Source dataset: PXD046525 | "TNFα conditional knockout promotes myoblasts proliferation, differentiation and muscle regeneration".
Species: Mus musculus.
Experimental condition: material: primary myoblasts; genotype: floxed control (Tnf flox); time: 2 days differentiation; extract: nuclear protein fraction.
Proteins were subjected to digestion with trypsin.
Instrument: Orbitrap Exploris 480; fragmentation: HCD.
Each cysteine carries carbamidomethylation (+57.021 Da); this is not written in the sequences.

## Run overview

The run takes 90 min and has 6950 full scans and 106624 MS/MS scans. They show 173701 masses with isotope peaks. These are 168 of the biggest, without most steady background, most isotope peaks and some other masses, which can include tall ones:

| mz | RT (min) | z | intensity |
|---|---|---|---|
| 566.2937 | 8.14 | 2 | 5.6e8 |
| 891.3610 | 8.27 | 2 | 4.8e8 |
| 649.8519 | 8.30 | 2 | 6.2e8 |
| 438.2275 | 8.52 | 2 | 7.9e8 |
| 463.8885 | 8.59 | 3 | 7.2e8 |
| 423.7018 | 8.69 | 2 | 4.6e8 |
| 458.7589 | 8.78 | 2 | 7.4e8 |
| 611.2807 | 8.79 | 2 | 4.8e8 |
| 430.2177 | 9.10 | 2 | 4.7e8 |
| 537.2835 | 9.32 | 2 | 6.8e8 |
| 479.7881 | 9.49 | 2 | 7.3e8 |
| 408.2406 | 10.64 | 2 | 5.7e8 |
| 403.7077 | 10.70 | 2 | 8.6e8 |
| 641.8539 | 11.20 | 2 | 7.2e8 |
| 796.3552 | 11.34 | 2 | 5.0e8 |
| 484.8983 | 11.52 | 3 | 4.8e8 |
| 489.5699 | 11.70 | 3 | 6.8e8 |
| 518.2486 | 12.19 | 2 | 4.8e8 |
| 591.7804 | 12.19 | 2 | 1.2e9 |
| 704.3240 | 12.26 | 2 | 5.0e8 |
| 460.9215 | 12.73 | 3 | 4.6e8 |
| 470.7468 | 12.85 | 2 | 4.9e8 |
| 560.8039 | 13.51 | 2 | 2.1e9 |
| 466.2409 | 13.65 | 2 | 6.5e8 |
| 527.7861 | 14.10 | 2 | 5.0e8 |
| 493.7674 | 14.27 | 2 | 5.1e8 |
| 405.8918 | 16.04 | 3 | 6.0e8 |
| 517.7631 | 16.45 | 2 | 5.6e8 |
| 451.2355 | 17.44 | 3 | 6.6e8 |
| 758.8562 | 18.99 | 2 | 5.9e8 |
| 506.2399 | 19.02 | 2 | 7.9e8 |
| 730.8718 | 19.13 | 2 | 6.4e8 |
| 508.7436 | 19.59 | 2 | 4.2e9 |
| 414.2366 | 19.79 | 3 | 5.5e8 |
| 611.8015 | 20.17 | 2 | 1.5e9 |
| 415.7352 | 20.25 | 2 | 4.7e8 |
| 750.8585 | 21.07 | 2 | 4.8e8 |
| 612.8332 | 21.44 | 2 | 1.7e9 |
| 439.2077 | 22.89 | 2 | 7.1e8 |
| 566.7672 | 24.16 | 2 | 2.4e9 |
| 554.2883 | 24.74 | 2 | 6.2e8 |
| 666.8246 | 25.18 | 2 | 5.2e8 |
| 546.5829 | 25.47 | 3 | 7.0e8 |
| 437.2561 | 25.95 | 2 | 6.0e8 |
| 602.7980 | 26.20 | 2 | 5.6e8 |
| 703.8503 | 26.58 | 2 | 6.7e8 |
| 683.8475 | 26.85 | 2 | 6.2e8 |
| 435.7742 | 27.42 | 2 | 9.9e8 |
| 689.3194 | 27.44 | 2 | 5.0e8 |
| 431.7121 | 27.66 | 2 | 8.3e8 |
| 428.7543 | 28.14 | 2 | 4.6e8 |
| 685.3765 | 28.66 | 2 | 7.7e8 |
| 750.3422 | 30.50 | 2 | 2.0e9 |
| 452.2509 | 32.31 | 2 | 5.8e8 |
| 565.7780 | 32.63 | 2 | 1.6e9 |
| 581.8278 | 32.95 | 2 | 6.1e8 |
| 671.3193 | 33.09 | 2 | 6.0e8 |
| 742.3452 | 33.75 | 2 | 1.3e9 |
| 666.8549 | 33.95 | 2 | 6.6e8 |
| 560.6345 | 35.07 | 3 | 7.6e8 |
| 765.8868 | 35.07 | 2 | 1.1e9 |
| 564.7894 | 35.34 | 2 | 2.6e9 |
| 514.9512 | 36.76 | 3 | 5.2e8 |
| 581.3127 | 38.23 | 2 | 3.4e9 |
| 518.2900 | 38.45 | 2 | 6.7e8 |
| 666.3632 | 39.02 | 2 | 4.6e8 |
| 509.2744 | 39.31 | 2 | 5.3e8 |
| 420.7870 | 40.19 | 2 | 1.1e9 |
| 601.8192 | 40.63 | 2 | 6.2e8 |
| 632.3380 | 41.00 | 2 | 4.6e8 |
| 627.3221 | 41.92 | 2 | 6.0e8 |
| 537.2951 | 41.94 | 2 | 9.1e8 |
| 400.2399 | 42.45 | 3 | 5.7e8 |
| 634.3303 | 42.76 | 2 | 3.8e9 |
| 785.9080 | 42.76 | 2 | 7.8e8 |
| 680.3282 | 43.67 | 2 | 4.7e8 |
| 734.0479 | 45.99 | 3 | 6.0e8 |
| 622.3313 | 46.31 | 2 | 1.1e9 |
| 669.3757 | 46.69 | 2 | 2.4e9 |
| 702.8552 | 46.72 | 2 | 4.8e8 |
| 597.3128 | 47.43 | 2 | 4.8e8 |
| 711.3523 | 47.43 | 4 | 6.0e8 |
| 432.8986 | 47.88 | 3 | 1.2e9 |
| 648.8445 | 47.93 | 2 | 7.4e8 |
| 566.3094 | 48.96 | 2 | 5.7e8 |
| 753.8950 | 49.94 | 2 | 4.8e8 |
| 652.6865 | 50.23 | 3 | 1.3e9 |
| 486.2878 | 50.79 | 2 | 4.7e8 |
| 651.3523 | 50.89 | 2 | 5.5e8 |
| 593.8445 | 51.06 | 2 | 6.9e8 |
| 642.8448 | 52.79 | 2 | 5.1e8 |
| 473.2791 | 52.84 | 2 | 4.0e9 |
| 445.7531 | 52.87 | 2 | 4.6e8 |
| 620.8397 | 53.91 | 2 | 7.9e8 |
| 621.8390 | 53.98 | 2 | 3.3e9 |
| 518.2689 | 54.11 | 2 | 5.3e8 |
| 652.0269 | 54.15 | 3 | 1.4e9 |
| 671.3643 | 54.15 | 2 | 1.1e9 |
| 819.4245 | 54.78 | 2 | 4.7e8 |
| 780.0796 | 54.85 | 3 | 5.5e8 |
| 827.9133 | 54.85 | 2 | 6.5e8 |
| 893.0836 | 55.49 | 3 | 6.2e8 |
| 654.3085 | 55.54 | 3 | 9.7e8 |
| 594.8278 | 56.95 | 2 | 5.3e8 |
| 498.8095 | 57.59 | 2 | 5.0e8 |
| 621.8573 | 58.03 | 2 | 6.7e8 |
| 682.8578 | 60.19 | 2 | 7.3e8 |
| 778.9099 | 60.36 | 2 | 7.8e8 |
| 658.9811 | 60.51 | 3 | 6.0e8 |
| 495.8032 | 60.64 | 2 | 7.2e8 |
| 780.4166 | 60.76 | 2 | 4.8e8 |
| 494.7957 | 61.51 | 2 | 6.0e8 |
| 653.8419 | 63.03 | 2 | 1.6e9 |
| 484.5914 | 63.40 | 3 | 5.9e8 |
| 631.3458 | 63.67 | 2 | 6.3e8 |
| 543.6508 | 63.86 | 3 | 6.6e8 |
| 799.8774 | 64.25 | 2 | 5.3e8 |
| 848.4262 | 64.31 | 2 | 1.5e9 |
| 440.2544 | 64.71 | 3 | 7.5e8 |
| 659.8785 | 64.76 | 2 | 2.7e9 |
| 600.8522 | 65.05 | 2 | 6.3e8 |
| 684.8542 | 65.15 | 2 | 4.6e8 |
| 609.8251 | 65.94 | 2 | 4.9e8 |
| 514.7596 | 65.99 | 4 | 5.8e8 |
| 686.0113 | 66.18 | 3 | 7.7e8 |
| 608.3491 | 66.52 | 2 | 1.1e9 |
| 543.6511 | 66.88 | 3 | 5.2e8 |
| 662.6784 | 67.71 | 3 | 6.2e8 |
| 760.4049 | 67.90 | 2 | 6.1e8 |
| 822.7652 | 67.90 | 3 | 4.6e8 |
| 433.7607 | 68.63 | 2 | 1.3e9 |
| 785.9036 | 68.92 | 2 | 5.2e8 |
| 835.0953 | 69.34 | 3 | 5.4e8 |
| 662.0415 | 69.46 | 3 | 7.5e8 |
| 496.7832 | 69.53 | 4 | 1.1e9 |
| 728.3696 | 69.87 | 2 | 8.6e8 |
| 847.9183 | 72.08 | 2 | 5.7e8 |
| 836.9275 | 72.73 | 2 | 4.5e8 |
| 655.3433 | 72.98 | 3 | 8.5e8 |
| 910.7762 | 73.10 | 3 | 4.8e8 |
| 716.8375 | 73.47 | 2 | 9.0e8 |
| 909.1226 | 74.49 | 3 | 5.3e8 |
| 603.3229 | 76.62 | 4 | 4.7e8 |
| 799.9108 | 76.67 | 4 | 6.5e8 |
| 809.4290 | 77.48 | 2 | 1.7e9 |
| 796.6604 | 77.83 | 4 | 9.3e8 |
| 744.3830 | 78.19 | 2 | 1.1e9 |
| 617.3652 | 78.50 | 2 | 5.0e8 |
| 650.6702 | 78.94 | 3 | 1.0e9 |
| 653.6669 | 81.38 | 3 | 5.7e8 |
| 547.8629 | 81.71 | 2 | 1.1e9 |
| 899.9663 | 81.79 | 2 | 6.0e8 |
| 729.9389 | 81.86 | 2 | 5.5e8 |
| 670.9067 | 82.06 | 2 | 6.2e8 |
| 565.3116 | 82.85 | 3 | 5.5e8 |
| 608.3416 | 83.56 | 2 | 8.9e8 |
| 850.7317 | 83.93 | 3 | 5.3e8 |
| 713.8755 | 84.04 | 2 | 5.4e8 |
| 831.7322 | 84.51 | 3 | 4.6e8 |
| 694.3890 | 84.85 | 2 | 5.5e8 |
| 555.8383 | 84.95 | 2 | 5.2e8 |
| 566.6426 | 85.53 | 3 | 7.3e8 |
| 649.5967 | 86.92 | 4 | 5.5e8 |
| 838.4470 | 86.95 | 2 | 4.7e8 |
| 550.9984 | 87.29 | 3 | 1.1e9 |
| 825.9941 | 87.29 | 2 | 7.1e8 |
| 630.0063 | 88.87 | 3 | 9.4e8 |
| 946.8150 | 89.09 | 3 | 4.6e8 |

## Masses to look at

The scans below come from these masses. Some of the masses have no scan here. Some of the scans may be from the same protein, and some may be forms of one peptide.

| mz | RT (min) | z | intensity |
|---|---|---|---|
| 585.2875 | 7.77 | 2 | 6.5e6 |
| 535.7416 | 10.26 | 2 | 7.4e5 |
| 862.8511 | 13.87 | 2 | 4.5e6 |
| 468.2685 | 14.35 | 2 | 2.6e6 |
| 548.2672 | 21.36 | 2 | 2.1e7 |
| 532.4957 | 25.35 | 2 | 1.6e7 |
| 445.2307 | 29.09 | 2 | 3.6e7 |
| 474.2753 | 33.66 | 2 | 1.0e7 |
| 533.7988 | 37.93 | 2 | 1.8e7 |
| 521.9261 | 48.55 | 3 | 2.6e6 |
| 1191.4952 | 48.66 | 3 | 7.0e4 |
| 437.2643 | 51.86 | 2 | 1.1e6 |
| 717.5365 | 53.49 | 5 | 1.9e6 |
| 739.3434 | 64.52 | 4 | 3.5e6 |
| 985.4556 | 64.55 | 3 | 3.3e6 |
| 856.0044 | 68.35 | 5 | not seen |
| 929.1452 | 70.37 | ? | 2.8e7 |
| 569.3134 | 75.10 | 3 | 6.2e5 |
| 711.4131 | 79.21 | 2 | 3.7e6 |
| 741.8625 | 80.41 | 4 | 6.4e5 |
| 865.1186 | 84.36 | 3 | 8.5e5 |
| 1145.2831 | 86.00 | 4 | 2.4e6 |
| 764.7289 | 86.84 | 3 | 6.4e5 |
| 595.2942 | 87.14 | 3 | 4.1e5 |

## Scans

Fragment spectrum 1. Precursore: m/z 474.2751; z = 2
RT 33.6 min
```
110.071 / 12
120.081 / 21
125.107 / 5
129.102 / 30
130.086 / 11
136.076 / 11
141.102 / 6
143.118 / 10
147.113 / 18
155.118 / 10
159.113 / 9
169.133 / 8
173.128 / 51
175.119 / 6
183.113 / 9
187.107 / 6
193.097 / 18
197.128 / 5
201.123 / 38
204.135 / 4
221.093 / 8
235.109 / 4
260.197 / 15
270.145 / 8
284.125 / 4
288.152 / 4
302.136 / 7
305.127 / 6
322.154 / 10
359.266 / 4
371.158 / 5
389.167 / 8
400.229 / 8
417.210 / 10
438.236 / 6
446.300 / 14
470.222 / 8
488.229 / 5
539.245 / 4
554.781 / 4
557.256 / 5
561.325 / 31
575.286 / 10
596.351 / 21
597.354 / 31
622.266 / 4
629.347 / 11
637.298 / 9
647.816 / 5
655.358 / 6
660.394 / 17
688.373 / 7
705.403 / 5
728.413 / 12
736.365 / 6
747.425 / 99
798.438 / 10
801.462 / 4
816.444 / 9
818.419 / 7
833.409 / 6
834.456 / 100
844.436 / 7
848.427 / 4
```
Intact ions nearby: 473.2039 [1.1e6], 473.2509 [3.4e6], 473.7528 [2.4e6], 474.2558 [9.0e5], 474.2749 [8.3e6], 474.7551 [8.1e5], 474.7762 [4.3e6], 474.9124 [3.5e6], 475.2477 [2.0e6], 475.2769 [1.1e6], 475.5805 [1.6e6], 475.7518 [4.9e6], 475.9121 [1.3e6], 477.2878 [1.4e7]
Ions assigned: y1 (147.113); y2 (260.197); y3 (359.266); y4 (446.300); y5 (561.325); y6 (660.394); y7 (747.425); y8 (834.456); b2 (201.123); b3 (288.152); y1-H2O (129.102); y1-NH3 (130.086); y8-H2O (816.444); b2-H2O (183.113); b3-H2O (270.145); a2 (173.128); SV-CO internal (159.113); SV internal (187.107); SVD-H2O internal (284.125); SVD internal (302.136); SSVD internal (389.167)
Matches:
#1 LSSVDSVLK: 0.99
From: Nck-associated protein 1 (Nckap1, P28660)

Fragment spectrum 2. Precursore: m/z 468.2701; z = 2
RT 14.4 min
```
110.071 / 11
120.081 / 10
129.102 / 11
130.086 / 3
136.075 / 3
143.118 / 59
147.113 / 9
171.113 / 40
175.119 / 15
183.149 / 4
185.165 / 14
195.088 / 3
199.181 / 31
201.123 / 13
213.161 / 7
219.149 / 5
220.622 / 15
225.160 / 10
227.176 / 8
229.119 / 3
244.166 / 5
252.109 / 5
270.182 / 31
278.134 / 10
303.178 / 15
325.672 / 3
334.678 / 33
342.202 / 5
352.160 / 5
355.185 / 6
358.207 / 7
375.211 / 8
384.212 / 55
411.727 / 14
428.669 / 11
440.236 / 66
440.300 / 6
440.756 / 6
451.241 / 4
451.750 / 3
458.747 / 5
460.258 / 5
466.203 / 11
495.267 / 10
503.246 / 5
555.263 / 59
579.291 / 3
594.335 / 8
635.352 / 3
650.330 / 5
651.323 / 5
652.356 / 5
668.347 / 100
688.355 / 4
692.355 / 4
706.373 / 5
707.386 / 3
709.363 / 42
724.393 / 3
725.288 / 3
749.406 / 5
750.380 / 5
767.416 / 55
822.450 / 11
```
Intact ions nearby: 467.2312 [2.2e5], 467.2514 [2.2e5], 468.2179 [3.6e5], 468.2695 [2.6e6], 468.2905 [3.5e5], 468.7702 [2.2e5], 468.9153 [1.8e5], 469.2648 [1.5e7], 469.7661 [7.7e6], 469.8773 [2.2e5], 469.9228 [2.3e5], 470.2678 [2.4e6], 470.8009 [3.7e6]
Ions assigned: y1 (147.113); y2 (244.166); y3 (358.207); y4 (495.267); y5 (594.335); y6 (709.363); y6^2 (355.185); y7 (822.450); y7^2 (411.727); b2 (227.176); b3 (342.202); y1-H2O (129.102); y1-NH3 (130.086); a2 (199.181); imm(H) (110.071)
Matches:
#1 LLDVHNPK: 0.99
From: Peptidyl-prolyl cis-trans isomerase FKBP10 (Fkbp10, Q61576)

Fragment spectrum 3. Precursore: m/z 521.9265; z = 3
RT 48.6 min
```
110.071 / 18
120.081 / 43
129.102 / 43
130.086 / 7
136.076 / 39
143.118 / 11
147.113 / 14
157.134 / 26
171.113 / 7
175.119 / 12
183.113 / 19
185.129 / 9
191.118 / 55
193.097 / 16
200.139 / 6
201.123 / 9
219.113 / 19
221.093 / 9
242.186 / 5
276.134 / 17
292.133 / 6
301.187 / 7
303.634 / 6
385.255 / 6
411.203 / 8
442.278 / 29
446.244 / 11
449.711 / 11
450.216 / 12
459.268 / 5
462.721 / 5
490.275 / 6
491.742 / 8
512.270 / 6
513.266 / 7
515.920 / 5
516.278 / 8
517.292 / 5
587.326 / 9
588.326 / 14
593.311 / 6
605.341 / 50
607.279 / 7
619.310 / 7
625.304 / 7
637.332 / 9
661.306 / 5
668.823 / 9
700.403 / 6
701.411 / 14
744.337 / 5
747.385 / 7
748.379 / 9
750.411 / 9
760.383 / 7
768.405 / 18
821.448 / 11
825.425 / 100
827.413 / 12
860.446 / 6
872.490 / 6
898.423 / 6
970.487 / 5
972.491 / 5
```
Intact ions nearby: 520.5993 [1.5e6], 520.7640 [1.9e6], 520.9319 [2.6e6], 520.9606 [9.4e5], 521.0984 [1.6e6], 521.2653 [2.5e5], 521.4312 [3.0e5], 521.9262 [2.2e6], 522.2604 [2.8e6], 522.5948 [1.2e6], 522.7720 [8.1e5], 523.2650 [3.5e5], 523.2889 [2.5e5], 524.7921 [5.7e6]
Ions assigned: y1 (147.113); y4 (446.244); y5 (593.311); y7 (827.413); y11^2 (625.304); y12^2 (668.823); y1-H2O (129.102); y1-NH3 (130.086); b6-H2O^2 (303.634); a2 (200.139); precursor-H2O^3 (515.920); imm(H) (110.071); imm(F) (120.081); imm(Y) (136.076)
Matches:
#1 QVSN[+0.9840]GHIAYFPAMK: 0.70
From: Nck-associated protein 1 (Nckap1, P28660), if the peptide is right

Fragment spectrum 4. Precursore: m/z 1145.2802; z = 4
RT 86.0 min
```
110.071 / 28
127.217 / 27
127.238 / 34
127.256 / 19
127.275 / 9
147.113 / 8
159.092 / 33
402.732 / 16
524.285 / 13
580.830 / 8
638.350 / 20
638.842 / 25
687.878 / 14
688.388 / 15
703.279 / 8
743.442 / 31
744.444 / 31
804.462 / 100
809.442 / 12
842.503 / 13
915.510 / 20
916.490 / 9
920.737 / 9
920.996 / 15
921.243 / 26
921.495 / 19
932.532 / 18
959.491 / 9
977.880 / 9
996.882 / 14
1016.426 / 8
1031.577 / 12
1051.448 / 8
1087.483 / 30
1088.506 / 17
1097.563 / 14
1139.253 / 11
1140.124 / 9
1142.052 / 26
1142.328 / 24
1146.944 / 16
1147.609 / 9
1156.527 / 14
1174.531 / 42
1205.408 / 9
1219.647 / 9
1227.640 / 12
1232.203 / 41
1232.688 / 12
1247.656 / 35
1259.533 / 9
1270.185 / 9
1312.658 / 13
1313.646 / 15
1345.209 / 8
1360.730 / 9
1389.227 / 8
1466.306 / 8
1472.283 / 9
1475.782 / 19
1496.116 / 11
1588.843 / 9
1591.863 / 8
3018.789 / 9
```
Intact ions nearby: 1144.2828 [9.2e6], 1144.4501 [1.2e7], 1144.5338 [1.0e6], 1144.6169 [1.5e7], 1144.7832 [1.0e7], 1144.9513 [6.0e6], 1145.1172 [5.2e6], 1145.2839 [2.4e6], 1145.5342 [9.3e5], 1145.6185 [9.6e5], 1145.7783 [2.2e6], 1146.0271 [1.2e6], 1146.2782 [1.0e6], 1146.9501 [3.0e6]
Ions assigned: y1 (147.113); y7 (804.462); y7^2 (402.732); y8 (932.532); y9 (1031.577); y11 (1247.656); y12 (1360.730); y13 (1475.782); y14 (1588.843); b10 (1087.483); b11 (1174.531); b19^2 (1051.448); y8-NH3 (915.510); b11-H2O (1156.527); imm(H) (110.071); imm(W) (159.092)
Matches:
#1 FACTAHTQGLSPGCYDTYAADIDCQWIDITDVQPGNYILK: 0.90
From: Protein-lysine 6-oxidase (Lox, P28301)

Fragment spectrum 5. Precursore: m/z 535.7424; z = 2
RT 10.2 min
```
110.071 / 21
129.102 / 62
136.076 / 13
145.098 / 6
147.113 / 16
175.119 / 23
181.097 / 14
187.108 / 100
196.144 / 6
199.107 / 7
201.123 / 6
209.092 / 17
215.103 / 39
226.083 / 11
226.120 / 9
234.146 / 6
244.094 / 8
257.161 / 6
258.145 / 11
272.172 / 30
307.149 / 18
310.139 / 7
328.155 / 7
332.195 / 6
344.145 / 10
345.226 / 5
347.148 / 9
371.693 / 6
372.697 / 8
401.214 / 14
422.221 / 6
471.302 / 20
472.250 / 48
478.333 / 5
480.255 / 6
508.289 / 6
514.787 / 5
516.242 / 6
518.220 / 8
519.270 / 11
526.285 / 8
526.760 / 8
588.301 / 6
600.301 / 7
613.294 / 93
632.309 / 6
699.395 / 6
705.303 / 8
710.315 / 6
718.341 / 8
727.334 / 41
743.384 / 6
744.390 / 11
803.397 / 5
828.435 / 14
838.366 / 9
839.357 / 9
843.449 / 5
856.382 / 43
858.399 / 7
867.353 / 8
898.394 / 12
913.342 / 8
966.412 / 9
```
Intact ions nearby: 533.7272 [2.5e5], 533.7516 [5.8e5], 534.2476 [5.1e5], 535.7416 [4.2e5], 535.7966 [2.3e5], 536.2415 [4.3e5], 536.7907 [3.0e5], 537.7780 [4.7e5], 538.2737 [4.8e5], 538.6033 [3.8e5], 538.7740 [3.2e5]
Ions assigned: y1 (175.119); y2 (272.172); y3 (401.214); y4 (516.242); y5 (613.294); y5^2 (307.149); y6 (727.334); y7 (856.382); b2 (215.103); b3 (344.145); y6-NH3 (710.315); y7-H2O (838.366); y7-NH3 (839.357); a2 (187.108); EN-H2O internal (226.083); EN internal (244.094)
Matches:
#1 DVENPDEPR: 0.99
From: Rab3 GTPase-activating protein non-catalytic subunit (Rab3gap2, Q8BMG7)

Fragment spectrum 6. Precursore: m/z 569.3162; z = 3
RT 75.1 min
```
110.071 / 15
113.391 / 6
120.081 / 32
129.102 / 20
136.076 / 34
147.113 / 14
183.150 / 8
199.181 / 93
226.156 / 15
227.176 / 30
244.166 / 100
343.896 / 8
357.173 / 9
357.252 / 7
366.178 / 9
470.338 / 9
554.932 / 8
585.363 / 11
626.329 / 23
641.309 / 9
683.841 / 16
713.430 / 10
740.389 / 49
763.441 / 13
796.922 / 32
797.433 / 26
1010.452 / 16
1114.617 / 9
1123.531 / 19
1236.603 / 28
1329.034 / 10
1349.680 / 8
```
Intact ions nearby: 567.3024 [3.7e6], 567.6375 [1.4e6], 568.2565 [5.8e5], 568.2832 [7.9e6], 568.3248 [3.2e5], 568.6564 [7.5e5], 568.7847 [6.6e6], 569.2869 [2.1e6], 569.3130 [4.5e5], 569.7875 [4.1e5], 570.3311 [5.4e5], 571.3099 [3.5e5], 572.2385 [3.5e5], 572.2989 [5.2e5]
Ions assigned: y1 (147.113); y2 (244.166); y3 (357.252); y4 (470.338); y5 (585.363); y6 (713.430); y10^2 (626.329); y11^2 (683.841); y12^2 (740.389); y13^2 (796.922); b2 (227.176); b10 (1236.603); b11 (1349.680); y1-H2O (129.102); y2-H2O (226.156); a2 (199.181); LDH internal (366.178); imm(H) (110.071)
Matches:
#1 LLLDHQCLQDLLPK: 0.99
From: Homocysteine-responsive endoplasmic reticulum-resident ubiquitin-like domain member 1 protein (Herpud1, Q9JJK5)

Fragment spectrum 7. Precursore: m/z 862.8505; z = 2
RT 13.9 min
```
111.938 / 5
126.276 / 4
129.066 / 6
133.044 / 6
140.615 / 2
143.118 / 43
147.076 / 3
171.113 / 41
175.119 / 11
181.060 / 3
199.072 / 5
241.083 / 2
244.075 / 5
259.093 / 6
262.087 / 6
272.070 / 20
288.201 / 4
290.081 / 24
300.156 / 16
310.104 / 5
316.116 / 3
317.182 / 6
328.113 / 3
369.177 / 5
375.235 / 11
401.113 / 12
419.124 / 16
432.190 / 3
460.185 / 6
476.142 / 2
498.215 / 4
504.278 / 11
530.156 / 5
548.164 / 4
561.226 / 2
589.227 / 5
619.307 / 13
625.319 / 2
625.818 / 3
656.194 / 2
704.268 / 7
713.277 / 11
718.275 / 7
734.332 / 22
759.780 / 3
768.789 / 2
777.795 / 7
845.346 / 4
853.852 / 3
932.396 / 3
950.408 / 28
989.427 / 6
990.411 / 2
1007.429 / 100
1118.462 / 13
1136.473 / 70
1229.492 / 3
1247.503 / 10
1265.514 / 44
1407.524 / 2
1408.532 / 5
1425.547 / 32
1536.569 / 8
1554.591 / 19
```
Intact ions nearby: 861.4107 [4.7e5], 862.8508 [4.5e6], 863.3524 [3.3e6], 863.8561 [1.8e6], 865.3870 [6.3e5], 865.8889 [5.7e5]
Ions assigned: y1 (175.119); y2 (288.201); y3 (375.235); y4 (504.278); y5 (619.307); y6 (734.332); y7^2 (432.190); y8 (950.408); y9 (1007.429); y10 (1136.473); y11 (1265.514); y12 (1425.547); y12^2 (713.277); y13 (1554.591); y13^2 (777.795); b2 (171.113); b3 (300.156); b4 (460.185); b5 (589.227); b6 (718.275); y8-H2O (932.396); y9-H2O (989.427); y9-NH3 (990.411); y10-H2O (1118.462); y11-H2O (1247.503); y12-H2O (1407.524); y12-H2O^2 (704.268); y13-H2O (1536.569); y13-H2O^2 (768.789); a2 (143.118); precursor-H2O^2 (853.852); EE-H2O internal (241.083); EE internal (259.093); EC-CO internal (262.087); EC-H2O internal (272.070); EC internal (290.081); EEG internal (316.116); ECE-H2O internal (401.113); ECE internal (419.124); CEEG internal (476.142); ECEE internal (548.164); imm(C(cam)) (133.044)
Matches:
#1 AVECEEGSEDDESLR: 0.99
From: Cleavage and polyadenylation specificity factor subunit 3 (Cpsf3, Q9QXK7)

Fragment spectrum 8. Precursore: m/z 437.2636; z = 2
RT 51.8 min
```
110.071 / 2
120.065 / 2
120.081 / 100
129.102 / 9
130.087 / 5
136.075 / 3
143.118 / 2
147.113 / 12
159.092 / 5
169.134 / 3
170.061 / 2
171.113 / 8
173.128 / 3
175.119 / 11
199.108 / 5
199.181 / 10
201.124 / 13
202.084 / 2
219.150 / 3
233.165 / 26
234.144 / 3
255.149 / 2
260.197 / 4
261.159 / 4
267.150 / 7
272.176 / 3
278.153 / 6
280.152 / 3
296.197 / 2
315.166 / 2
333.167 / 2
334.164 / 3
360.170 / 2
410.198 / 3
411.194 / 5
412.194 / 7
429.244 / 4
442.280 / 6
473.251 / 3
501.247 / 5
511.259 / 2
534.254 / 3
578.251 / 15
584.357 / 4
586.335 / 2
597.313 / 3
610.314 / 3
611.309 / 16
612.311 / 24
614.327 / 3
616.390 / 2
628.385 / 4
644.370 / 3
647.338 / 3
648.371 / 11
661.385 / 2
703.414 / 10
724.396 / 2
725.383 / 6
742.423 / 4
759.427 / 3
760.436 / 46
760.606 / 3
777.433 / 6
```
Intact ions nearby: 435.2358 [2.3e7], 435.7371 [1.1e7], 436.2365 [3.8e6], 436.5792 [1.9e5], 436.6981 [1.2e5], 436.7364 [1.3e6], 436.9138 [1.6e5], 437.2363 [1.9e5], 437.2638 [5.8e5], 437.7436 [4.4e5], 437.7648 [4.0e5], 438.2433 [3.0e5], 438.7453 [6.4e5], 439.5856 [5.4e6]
Ions assigned: y1 (147.113); y2 (260.197); y6 (703.414); y7 (760.436); b2 (171.113); b4 (315.166); b5 (501.247); b6 (614.327); y1-H2O (129.102); y1-NH3 (130.087); y7-H2O (742.423); a2 (143.118); a5 (473.251); a6 (586.335); GSG internal (202.084); imm(W) (159.092)
Matches:
#1 IGSGWLIK: 0.99
From: Peptidyl-prolyl cis-trans isomerase FKBP10 (Fkbp10, Q61576)

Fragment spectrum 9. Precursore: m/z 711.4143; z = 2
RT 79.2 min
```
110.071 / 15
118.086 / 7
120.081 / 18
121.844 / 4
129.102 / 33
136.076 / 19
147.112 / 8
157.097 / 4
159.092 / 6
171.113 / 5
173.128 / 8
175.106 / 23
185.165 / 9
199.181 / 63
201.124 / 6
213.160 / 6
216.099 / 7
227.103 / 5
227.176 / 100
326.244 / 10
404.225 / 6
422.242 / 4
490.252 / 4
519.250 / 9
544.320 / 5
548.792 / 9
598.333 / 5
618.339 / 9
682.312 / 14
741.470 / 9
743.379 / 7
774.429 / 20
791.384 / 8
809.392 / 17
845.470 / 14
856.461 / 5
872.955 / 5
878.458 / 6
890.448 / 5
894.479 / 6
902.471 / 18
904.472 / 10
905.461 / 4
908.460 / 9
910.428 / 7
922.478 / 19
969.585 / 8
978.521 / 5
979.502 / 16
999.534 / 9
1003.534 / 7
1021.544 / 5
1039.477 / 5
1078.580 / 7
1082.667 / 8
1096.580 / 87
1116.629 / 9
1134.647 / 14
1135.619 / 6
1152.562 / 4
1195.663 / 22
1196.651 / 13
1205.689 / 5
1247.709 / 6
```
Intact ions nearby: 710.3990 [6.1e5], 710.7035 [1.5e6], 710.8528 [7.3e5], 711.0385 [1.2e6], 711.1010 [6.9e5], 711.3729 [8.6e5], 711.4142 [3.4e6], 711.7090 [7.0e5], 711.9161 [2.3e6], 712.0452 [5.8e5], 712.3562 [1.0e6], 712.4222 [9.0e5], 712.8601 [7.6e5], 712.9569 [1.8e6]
Ions assigned: y1 (118.086); y2 (175.106); y9 (902.471); y10 (999.534); y11 (1096.580); y11^2 (548.792); y12 (1195.663); y12^2 (598.333); b2 (227.176); b3 (326.244); b11 (1134.647); b12 (1247.709); y2-H2O (157.097); y11-H2O (1078.580); b11-H2O (1116.629); a2 (199.181); LG internal (171.113); SI-CO internal (173.128); IV-CO internal (185.165); SI internal (201.124); IV internal (213.160); imm(H) (110.071); imm(Y) (136.076)
Matches:
#1 LIVPPHLGYGSIGV: 0.99
From: Peptidyl-prolyl cis-trans isomerase FKBP10 (Fkbp10, Q61576)

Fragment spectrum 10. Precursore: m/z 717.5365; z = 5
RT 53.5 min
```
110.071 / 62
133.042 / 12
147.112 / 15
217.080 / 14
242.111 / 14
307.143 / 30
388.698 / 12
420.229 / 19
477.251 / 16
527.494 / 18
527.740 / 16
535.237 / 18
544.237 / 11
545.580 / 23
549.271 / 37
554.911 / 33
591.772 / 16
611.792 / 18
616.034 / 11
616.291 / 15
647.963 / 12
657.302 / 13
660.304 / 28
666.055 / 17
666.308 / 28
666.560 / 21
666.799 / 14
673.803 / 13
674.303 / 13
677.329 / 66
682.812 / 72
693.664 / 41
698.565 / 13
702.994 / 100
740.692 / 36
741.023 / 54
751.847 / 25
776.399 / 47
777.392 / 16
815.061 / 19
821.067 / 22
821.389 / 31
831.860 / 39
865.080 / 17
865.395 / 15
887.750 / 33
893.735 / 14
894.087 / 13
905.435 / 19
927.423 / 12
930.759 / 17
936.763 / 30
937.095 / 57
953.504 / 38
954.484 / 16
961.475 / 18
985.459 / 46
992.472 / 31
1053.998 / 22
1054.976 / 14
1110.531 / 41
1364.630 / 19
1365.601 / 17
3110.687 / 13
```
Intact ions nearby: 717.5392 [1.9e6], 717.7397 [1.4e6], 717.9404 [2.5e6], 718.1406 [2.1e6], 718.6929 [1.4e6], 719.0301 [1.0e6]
Ions assigned: y1 (147.112); y2 (307.143); y3 (420.229); y4 (549.271); y5 (677.329); y6 (776.399); y6^2 (388.698); y7 (905.435); y8 (992.472); y12 (1364.630); y12^2 (682.812); y17^2 (961.475); b12^2 (751.847); b13^2 (831.860); b13^3 (554.911); b16^2 (985.459); b16^3 (657.302); b17^2 (1053.998); b17^3 (702.994); b18^2 (1110.531); b18^3 (740.692); b21^3 (821.067); b23^3 (893.735); b24^3 (936.763); y5-NH3 (660.304); y12-H2O^2 (673.803); b11-H2O^2 (674.303); ES internal (217.080); PGS internal (242.111); imm(H) (110.071); imm(C(cam)) (133.042); b18^3 M+1 (741.023); b24^3 M+1 (937.095)
Matches:
#1 RESEKENYLSEHCPPLHIPGSMSEVQELCK: 0.99
From: Troponin I, fast skeletal muscle (Tnni2, P13412)

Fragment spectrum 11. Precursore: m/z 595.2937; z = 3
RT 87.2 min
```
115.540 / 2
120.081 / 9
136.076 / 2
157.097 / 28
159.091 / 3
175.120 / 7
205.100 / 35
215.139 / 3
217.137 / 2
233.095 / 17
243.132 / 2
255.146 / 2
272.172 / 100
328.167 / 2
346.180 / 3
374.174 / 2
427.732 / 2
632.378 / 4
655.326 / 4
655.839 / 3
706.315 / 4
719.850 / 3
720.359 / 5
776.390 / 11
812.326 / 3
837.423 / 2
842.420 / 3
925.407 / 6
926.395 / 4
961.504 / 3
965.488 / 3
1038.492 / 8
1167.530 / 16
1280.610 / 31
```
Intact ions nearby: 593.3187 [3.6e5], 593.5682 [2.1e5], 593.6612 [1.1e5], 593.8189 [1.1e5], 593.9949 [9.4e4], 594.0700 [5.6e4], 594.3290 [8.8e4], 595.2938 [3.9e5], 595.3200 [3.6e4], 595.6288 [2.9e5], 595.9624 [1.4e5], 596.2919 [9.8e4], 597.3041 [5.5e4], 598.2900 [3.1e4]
Ions assigned: y1 (175.120); y2 (272.172); y6 (706.315); y12^2 (719.850); y13^2 (776.390); b2 (233.095); b3 (346.180); b7 (837.423); y2-NH3 (255.146); b3-H2O (328.167); a2 (205.100); imm(F) (120.081)
Matches:
#1 TMLELINQLDGFDPR with a sodium ion in place of a proton (+21.982 Da) (unlocalised): 0.90
From: 26S proteasome regulatory subunit 7 (Psmc2, P46471)

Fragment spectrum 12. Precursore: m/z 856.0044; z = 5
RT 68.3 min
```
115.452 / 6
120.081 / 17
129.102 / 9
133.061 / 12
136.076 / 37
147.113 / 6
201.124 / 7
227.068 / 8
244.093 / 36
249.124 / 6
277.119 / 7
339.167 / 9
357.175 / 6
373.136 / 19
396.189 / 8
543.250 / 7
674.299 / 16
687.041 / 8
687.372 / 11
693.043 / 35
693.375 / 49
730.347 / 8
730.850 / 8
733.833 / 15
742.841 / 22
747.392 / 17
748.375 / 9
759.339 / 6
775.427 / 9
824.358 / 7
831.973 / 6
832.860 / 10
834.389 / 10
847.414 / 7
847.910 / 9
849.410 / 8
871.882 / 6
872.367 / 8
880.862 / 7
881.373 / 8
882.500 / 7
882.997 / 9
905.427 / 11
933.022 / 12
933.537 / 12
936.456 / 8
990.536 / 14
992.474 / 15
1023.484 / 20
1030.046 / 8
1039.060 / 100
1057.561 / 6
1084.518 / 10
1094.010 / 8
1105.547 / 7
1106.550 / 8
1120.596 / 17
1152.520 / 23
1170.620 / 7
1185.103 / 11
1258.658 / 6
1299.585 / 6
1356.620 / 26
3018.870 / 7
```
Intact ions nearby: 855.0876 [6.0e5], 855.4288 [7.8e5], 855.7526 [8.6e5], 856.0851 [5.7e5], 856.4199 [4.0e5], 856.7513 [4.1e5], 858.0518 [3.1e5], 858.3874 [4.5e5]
Ions assigned: y1 (147.113); y13^2 (775.427); y14^2 (831.973); y15^2 (882.500); y16^2 (933.022); y17^2 (990.536); y18^2 (1039.060); y18^3 (693.043); y19^2 (1120.596); y19^3 (747.392); y20^2 (1185.103); y21^2 (1258.658); b2 (244.093); b3 (373.136); b15^2 (880.862); y1-H2O (129.102); y18-H2O^2 (1030.046); b2-NH3 (227.068); LS internal (201.124); TF internal (249.124); FE internal (277.119); imm(F) (120.081); imm(Y) (136.076); y18^3 M+1 (693.375); y15^2 M+1 (882.997)
Matches:
#1 DQEPIGEMKEEEEDTFEYPDTTIDLSHLQSQRPLQK: 0.90
From: Ribosome quality control complex subunit NEMF (Nemf, Q8CCP0)

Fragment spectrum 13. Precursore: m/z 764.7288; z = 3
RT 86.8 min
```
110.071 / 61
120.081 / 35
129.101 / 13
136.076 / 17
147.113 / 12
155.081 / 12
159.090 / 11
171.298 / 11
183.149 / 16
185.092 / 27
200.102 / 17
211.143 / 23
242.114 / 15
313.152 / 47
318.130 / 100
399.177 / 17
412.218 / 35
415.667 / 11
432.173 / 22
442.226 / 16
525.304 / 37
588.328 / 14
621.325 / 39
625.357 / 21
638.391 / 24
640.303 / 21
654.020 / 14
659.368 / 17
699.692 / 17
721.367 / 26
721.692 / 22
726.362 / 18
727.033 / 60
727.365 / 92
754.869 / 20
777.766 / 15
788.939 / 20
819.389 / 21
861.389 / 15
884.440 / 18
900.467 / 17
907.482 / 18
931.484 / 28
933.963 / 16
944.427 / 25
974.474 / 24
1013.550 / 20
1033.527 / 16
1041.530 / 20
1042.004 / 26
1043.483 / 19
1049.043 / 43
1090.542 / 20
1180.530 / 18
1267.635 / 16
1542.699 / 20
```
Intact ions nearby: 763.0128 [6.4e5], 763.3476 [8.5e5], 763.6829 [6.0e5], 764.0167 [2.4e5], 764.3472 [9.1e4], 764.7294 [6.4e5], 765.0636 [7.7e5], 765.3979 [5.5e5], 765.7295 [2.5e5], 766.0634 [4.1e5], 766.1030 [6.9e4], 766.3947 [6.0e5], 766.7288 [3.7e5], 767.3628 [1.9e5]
Ions assigned: y3 (318.130); y4 (432.173); y8 (944.427); y9 (1043.483); y10 (1180.530); y11^2 (640.303); y15^2 (884.440); y16^2 (933.963); y19^2 (1041.530); y20^3 (727.033); b2 (211.143); b6 (525.304); b7 (638.391); b10 (1013.550); b12^2 (625.357); b15^2 (788.939); y14-NH3^2 (819.389); a2 (183.149); PGS internal (242.114); PGSA internal (313.152); FHN internal (399.177); PGSAV internal (412.218); imm(H) (110.071); imm(F) (120.081); y20^3 M+1 (727.365)
Matches:
#1 IPGSAVLIFDVHVIDFHNPSD: 0.99
From: Peptidyl-prolyl cis-trans isomerase FKBP10 (Fkbp10, Q61576)

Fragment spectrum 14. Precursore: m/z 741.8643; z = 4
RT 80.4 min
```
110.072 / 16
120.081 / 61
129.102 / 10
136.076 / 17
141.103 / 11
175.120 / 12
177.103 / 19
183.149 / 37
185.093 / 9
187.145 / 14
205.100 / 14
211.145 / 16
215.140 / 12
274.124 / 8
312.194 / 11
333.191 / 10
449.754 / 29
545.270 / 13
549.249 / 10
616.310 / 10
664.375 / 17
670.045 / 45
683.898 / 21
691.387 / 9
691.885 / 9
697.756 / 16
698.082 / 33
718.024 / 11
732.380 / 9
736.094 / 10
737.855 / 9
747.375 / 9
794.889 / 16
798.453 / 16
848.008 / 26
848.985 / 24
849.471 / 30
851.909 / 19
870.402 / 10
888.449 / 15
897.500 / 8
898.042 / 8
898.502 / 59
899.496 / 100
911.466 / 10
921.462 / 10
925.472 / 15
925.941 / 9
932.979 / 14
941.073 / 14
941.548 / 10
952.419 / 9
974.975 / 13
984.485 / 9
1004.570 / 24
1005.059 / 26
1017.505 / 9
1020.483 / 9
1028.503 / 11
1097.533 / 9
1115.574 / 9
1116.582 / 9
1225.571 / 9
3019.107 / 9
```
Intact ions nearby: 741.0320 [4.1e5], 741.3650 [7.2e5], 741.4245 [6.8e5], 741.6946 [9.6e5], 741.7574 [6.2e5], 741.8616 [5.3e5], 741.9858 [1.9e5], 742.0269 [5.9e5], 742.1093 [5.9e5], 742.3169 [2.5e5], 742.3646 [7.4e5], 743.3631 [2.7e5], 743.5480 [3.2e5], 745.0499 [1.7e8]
Ions assigned: y1 (175.120); y3 (333.191); y5 (545.270); y6 (616.310); y10 (1097.533); y11 (1225.571); y14^2 (794.889); y15^2 (851.909); y17^2 (974.975); b2 (205.100); b8 (888.449); b10 (1115.574); b16-H2O^2 (925.472); b16-NH3^2 (925.941); a2 (177.103); imm(H) (110.072); imm(F) (120.081); imm(Y) (136.076); b10 M+1 (1116.582)
Matches:
#1 GFFTQHAVQVFNSYIQCHLAAPDGTR: 0.90
From: Exportin-4 (Xpo4, Q9ESJ0)

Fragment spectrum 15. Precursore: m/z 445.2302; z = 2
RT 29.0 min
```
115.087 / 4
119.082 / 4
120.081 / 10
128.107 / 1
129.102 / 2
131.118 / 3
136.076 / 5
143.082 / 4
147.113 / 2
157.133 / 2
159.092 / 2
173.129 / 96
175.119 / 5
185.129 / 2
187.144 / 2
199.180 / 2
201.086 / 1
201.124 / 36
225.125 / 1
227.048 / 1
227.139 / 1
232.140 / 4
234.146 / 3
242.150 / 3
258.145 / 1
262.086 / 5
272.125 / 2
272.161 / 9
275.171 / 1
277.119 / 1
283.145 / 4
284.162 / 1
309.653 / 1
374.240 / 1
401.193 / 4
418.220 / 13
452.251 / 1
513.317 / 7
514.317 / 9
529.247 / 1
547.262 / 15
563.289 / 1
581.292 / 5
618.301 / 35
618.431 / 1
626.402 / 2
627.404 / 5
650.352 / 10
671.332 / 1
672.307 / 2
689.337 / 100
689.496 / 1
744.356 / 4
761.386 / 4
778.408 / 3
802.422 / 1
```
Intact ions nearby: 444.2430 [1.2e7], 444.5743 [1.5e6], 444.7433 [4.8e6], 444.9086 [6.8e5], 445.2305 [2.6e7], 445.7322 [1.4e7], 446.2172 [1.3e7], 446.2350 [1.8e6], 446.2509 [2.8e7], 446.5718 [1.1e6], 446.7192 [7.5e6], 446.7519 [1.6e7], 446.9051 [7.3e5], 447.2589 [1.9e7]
Ions assigned: y1 (175.119); y2 (232.140); y3 (418.220); y4 (547.262); y5 (618.301); y5^2 (309.653); y6 (689.337); y7 (802.422); b2 (201.124); b3 (272.161); y3-NH3 (401.193); y4-H2O (529.247); y6-H2O (671.332); y6-NH3 (672.307); a2 (173.129); AA-CO internal (115.087); AA internal (143.082); LA-CO internal (157.133); LA internal (185.129); AE internal (201.086); AAE internal (272.125); imm(W) (159.092)
Matches:
#1 SLAAEWGR: 0.99
From: 2,4-dienoyl-CoA reductase [(3E)-enoyl-CoA-producing], mitochondrial (Decr1, Q9CQ62)

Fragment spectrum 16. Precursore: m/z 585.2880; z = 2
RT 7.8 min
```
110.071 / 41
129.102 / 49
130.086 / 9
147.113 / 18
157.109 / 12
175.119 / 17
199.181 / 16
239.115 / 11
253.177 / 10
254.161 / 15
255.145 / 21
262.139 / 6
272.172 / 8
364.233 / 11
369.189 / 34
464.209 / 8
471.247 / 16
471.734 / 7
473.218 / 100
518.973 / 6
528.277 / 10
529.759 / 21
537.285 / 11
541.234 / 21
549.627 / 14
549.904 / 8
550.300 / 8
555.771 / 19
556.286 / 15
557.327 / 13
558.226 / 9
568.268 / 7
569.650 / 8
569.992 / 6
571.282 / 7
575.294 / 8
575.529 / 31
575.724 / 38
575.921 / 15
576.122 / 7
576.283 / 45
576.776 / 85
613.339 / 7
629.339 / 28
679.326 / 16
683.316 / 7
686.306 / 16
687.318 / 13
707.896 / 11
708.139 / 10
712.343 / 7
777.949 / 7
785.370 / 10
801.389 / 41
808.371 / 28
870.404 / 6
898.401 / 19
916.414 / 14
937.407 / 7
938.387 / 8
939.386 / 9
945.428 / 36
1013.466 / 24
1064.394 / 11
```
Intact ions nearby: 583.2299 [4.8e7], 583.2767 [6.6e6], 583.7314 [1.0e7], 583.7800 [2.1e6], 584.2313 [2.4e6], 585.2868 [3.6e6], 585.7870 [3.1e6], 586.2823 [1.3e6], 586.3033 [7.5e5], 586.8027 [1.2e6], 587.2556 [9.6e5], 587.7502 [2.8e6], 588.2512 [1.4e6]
Ions assigned: y1 (175.119); y2 (272.172); y6 (629.339); y8 (801.389); y9 (916.414); y10 (1013.466); b2 (254.161); b3 (369.189); b5 (541.234); b7 (683.316); b9 (898.401); y1-H2O (157.109); y2-NH3 (255.145); a9 (870.404); precursor-H2O^2 (576.283); precursor-NH3^2 (576.776)
Matches:
#1 RPDGDAASQPR: 0.99
From: Protein-lysine 6-oxidase (Lox, P28301)

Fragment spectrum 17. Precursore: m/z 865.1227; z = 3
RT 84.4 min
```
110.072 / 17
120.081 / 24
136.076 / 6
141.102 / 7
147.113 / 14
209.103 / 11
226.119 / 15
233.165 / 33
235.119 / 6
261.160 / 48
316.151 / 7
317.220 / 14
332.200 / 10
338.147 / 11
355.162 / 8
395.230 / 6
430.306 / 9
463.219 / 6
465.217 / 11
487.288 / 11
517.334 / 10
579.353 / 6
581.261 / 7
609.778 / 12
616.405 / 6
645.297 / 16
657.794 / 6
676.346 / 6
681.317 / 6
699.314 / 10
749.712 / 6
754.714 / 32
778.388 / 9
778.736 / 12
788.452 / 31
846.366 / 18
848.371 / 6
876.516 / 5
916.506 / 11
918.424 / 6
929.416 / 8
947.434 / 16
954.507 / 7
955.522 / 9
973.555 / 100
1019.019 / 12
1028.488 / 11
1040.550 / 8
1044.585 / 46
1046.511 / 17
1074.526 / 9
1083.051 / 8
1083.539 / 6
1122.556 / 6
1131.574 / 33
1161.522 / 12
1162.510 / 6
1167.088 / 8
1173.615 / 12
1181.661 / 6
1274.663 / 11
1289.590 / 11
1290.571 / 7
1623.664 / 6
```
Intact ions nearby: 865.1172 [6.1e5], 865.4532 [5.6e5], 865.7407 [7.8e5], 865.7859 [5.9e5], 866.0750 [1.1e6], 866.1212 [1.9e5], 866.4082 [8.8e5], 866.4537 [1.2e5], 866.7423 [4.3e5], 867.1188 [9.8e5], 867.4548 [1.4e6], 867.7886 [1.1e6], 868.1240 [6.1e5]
Ions assigned: y1 (147.113); y3 (395.230); y5 (579.353); y8 (876.516); y9 (973.555); y9^2 (487.288); y11 (1181.661); y17^2 (954.507); y18^2 (1019.019); y19^2 (1083.051); y20^2 (1131.574); y21^2 (1167.088); b2 (261.160); b3 (332.200); y19-NH3^2 (1074.526); y20-H2O^2 (1122.556); a2 (233.165); PQ internal (226.119); PQE internal (355.162); imm(H) (110.072); imm(F) (120.081); imm(Y) (136.076)
Matches:
#1 LFAPQESDTLFYHAPPLSAITFK: 0.90
From: Zinc finger and BTB domain containing 21 (Zbtb21, E9Q444)
Likely interfering peptide: AHEPTYFTVDCTEAGQGDVSIGIK, 3+, precursor 865.74. Ions: b2 (209.103); y3 (317.220); b3 (338.147); y4 (430.306); y5 (517.334); y6 (616.405); b6 (699.314); y8 (788.452); y9 (916.506); b10 (1161.522); y12 (1173.615); y13 (1274.663)

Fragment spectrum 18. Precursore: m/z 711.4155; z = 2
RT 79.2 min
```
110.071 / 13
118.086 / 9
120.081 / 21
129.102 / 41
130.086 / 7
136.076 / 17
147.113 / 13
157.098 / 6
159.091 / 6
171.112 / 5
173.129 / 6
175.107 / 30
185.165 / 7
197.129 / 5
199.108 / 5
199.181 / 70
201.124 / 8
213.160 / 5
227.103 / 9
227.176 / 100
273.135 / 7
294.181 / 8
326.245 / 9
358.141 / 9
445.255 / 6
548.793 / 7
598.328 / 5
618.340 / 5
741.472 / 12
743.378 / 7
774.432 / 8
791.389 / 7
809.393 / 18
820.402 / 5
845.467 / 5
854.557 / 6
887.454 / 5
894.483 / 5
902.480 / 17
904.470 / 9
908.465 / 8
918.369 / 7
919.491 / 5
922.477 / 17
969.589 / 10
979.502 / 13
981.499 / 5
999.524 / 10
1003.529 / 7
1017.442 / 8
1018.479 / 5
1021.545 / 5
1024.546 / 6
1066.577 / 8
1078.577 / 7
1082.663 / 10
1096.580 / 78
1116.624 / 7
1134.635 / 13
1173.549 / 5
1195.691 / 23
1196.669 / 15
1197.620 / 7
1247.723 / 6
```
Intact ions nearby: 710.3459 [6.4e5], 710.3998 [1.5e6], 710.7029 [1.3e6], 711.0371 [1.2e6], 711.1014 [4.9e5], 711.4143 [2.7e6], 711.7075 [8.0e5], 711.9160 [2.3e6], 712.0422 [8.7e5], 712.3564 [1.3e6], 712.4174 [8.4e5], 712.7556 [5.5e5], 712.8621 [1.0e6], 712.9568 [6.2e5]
Same precursor as scan 9 and at about the same time. The peaks in common include that scan's b12, y1, y2, y9, y10, y11, y11^2 and y12^2.
Ions assigned: y1 (118.086); y2 (175.107); y9 (902.480); y10 (999.524); y11 (1096.580); y11^2 (548.793); y12^2 (598.328); b2 (227.176); b3 (326.245); b11 (1134.635); b12 (1247.723); y2-H2O (157.098); y11-H2O (1078.577); b11-H2O (1116.624); a2 (199.181); LG internal (171.112); SI-CO internal (173.129); IV-CO internal (185.165); VP internal (197.129); SI internal (201.124); IV internal (213.160); VPP internal (294.181); PPHL internal (445.255); imm(H) (110.071); imm(Y) (136.076)
Matches:
#1 LIVPPHLGYGSIGV: 0.99
From: Peptidyl-prolyl cis-trans isomerase FKBP10 (Fkbp10, Q61576)

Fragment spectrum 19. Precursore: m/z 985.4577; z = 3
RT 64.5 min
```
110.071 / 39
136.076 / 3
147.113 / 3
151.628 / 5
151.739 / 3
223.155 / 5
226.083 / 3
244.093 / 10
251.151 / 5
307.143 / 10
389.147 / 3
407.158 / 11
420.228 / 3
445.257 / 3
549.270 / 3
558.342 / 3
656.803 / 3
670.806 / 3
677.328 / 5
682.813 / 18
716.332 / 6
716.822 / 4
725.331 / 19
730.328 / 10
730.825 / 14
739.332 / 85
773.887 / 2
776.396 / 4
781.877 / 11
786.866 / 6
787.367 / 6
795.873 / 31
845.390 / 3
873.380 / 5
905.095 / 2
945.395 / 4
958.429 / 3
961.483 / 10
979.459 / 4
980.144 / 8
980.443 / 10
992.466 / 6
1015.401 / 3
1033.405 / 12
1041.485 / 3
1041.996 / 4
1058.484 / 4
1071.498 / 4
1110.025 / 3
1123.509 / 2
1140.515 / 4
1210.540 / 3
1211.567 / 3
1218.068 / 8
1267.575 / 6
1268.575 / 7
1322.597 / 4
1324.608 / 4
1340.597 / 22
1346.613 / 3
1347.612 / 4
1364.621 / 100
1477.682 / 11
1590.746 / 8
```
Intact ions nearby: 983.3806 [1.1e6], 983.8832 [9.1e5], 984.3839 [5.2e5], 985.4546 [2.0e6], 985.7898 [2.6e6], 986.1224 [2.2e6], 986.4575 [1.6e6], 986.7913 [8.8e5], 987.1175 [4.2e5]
Against scan 10, this peptide measures about 629.29 Da lighter. The peaks in common include scan 10's y3, y4, y5, y6, y8, y12, y12^2 and y17^2. Shifted by that mass, divided by the ion's charge: that scan's b16^2 to 670.806 (b11^2 here), b18^2 to 795.873 (b13^2 here).
Ions assigned: y1 (147.113); y2 (307.143); y3 (420.228); y4 (549.270); y5 (677.328); y6 (776.396); y8 (992.466); y9 (1123.509); y10 (1210.540); y11 (1267.575); y12 (1364.621); y12^2 (682.813); y17^2 (961.483); y18^2 (1041.485); y19^2 (1110.025); y21^2 (1218.068); b2 (244.093); b3 (407.158); b7 (873.380); b8 (1033.405); b11 (1340.597); b11^2 (670.806); b12^2 (739.332); b13 (1590.746); b13^2 (795.873); b23^2 (1324.608); y12-H2O (1346.613); b2-H2O (226.083); b3-H2O (389.147); b8-H2O (1015.401); b11-H2O (1322.597); b12-H2O^2 (730.328); b12-NH3^2 (730.825); b13-H2O^2 (786.866); b13-NH3^2 (787.367); precursor-H2O^3 (979.459); precursor^2 (1477.682); LH-CO internal (223.155); LH internal (251.151); PPLH internal (445.257); PPLHI internal (558.342); imm(H) (110.071); imm(Y) (136.076); y18^2 M+1 (1041.996); y11 M+1 (1268.575); y12-H2O M+1 (1347.612)
Matches:
#1 ENYLSEHCPPLHIPGSMSEVQELCK: 0.99
From: Troponin I, fast skeletal muscle (Tnni2, P13412)

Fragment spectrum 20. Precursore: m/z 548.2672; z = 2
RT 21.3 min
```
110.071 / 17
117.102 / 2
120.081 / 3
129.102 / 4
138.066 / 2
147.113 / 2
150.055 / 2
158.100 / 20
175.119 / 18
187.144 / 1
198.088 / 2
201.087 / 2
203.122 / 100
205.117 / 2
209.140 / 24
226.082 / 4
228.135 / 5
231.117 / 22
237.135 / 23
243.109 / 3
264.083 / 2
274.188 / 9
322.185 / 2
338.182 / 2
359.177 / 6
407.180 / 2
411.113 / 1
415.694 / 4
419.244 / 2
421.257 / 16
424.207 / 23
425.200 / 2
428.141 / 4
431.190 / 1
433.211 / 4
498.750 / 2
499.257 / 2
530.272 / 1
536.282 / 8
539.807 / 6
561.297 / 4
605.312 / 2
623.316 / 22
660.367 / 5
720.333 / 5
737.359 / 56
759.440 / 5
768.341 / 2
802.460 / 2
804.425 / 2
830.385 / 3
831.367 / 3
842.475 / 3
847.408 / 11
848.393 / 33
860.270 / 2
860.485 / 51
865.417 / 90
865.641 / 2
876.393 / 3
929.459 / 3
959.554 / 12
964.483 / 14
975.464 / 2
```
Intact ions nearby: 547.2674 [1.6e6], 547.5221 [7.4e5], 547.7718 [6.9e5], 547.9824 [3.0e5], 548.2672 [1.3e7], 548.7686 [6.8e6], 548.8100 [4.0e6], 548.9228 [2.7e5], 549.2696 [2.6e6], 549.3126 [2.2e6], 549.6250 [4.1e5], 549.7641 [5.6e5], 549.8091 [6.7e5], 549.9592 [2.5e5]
Ions assigned: y1 (175.119); y2 (274.188); y3 (421.257); y4 (536.282); y5 (623.316); y6 (737.359); y7 (865.417); y7^2 (433.211); y8 (964.483); b2 (231.117); b3 (359.177); y6-NH3 (720.333); y7-H2O (847.408); y7-NH3 (848.393); y7-H2O^2 (424.207); a2 (203.122); VQ internal (228.135); QN internal (243.109); imm(F) (120.081)
Matches:
#1 MVQNSDFVR: 0.99
From: Peptidyl-prolyl cis-trans isomerase FKBP10 (Fkbp10, Q61576)
Likely interfering peptide: HVTVVGELSR, 2+, precursor 548.81. Ions: b2 (237.135); b3 (338.182); y5 (561.297); y6 (660.367); y7 (759.440); y8 (860.485); y9 (959.554)

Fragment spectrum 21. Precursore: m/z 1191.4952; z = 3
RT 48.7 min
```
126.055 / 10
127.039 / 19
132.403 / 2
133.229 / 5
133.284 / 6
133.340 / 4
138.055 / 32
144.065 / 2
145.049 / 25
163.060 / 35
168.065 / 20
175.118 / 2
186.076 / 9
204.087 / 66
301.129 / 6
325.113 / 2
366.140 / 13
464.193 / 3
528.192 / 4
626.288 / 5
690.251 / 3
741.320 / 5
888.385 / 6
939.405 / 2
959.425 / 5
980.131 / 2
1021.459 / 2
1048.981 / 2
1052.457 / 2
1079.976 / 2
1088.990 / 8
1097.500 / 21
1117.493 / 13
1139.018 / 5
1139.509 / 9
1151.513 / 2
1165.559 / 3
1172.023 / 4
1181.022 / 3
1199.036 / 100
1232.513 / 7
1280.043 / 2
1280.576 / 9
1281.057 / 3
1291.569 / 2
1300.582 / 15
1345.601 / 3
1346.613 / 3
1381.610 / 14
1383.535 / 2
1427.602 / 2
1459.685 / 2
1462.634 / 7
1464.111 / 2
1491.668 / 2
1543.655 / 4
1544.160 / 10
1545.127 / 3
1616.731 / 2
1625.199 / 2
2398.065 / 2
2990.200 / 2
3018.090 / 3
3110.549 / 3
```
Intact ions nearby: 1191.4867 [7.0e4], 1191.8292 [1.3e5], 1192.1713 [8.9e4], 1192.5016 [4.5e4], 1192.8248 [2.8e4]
Ions assigned: y1 (175.118); y5 (626.288); y6 (741.320); y7 (888.385); y8 (959.425); y10 (1117.493); y11 (1232.513); y12 (1345.601); y15 (1616.731); b2 (301.129); b3 (464.193); HexNAc fragment oxonium (138.055); HexNAc fragment oxonium (144.065); HexNAc-2H2O oxonium (168.065); HexNAc-H2O oxonium (186.076); HexNAc oxonium (204.087); HexHexNAc oxonium (366.140); Hex2HexNAc oxonium (528.192); Y0^2 (1097.500); Y1^2 (1199.036); Y2^2 (1300.582); Y3^2 (1381.610); Y4^2 (1462.634); Y5^2 (1543.655); y12 M+1 (1346.613); Y5^2 M+1 (1544.160)
Matches:
#1 YHYN[+1378.4757]GTLLDGTAFDNSYSR: 0.90
From: Peptidyl-prolyl cis-trans isomerase FKBP10 (Fkbp10, Q61576)

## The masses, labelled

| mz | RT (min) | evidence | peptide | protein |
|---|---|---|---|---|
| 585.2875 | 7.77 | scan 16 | RPDGDAASQPR | Lox |
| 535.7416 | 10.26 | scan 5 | DVENPDEPR | Rab3gap2 |
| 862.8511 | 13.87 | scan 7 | AVECEEGSEDDESLR | Cpsf3 |
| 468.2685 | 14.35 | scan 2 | LLDVHNPK | Fkbp10 |
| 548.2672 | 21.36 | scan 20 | MVQNSDFVR | Fkbp10 |
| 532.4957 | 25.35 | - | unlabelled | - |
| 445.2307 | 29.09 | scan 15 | SLAAEWGR | Decr1 |
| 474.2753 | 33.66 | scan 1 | LSSVDSVLK | Nckap1 |
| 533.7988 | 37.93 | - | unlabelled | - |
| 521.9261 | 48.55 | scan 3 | QVSN[+0.9840]GHIAYFPAMK (uncertain) | Nckap1, if the peptide is right |
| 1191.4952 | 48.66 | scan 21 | YHYN[+1378.4757]GTLLDGTAFDNSYSR | Fkbp10 |
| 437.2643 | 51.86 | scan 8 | IGSGWLIK | Fkbp10 |
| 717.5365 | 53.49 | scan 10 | RESEKENYLSEHCPPLHIPGSMSEVQELCK | Tnni2 |
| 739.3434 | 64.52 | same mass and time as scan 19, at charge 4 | ENYLSEHCPPLHIPGSMSEVQELCK | Tnni2 |
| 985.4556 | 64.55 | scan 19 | ENYLSEHCPPLHIPGSMSEVQELCK | Tnni2 |
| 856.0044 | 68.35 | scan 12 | DQEPIGEMKEEEEDTFEYPDTTIDLSHLQSQRPLQK | Nemf |
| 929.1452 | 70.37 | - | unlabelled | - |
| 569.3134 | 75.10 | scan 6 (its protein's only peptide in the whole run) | LLLDHQCLQDLLPK | Herpud1 (rests on one peptide) |
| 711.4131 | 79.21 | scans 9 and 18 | LIVPPHLGYGSIGV | Fkbp10 |
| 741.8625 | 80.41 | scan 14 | GFFTQHAVQVFNSYIQCHLAAPDGTR | Xpo4 |
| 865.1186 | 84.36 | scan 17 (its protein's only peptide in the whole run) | LFAPQESDTLFYHAPPLSAITFK | Zbtb21 (rests on one peptide) |
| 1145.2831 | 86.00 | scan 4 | FACTAHTQGLSPGCYDTYAADIDCQWIDITDVQPGNYILK | Lox |
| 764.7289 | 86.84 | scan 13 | IPGSAVLIFDVHVIDFHNPSD | Fkbp10 |
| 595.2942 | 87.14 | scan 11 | TMLELINQLDGFDPR with a sodium ion in place of a proton (+21.982 Da) (unlocalised) | Psmc2 |

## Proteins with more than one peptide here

- Scans 2, 8, 9, 13, 18, 20 and 21: 6 peptides of Peptidyl-prolyl cis-trans isomerase FKBP10 (Fkbp10, Q61576). These scans cover residues 116-129, 169-196, 204-211, 257-264 and 357-377 of its 581 residues.
- Scans 4 and 16: 2 peptides of Protein-lysine 6-oxidase (Lox, P28301). These scans cover residues 72-82 and 332-371 of its 411 residues.
- Scans 10 and 19: 2 peptides of Troponin I, fast skeletal muscle (Tnni2, P13412). These scans cover residues 37-66 of its 182 residues.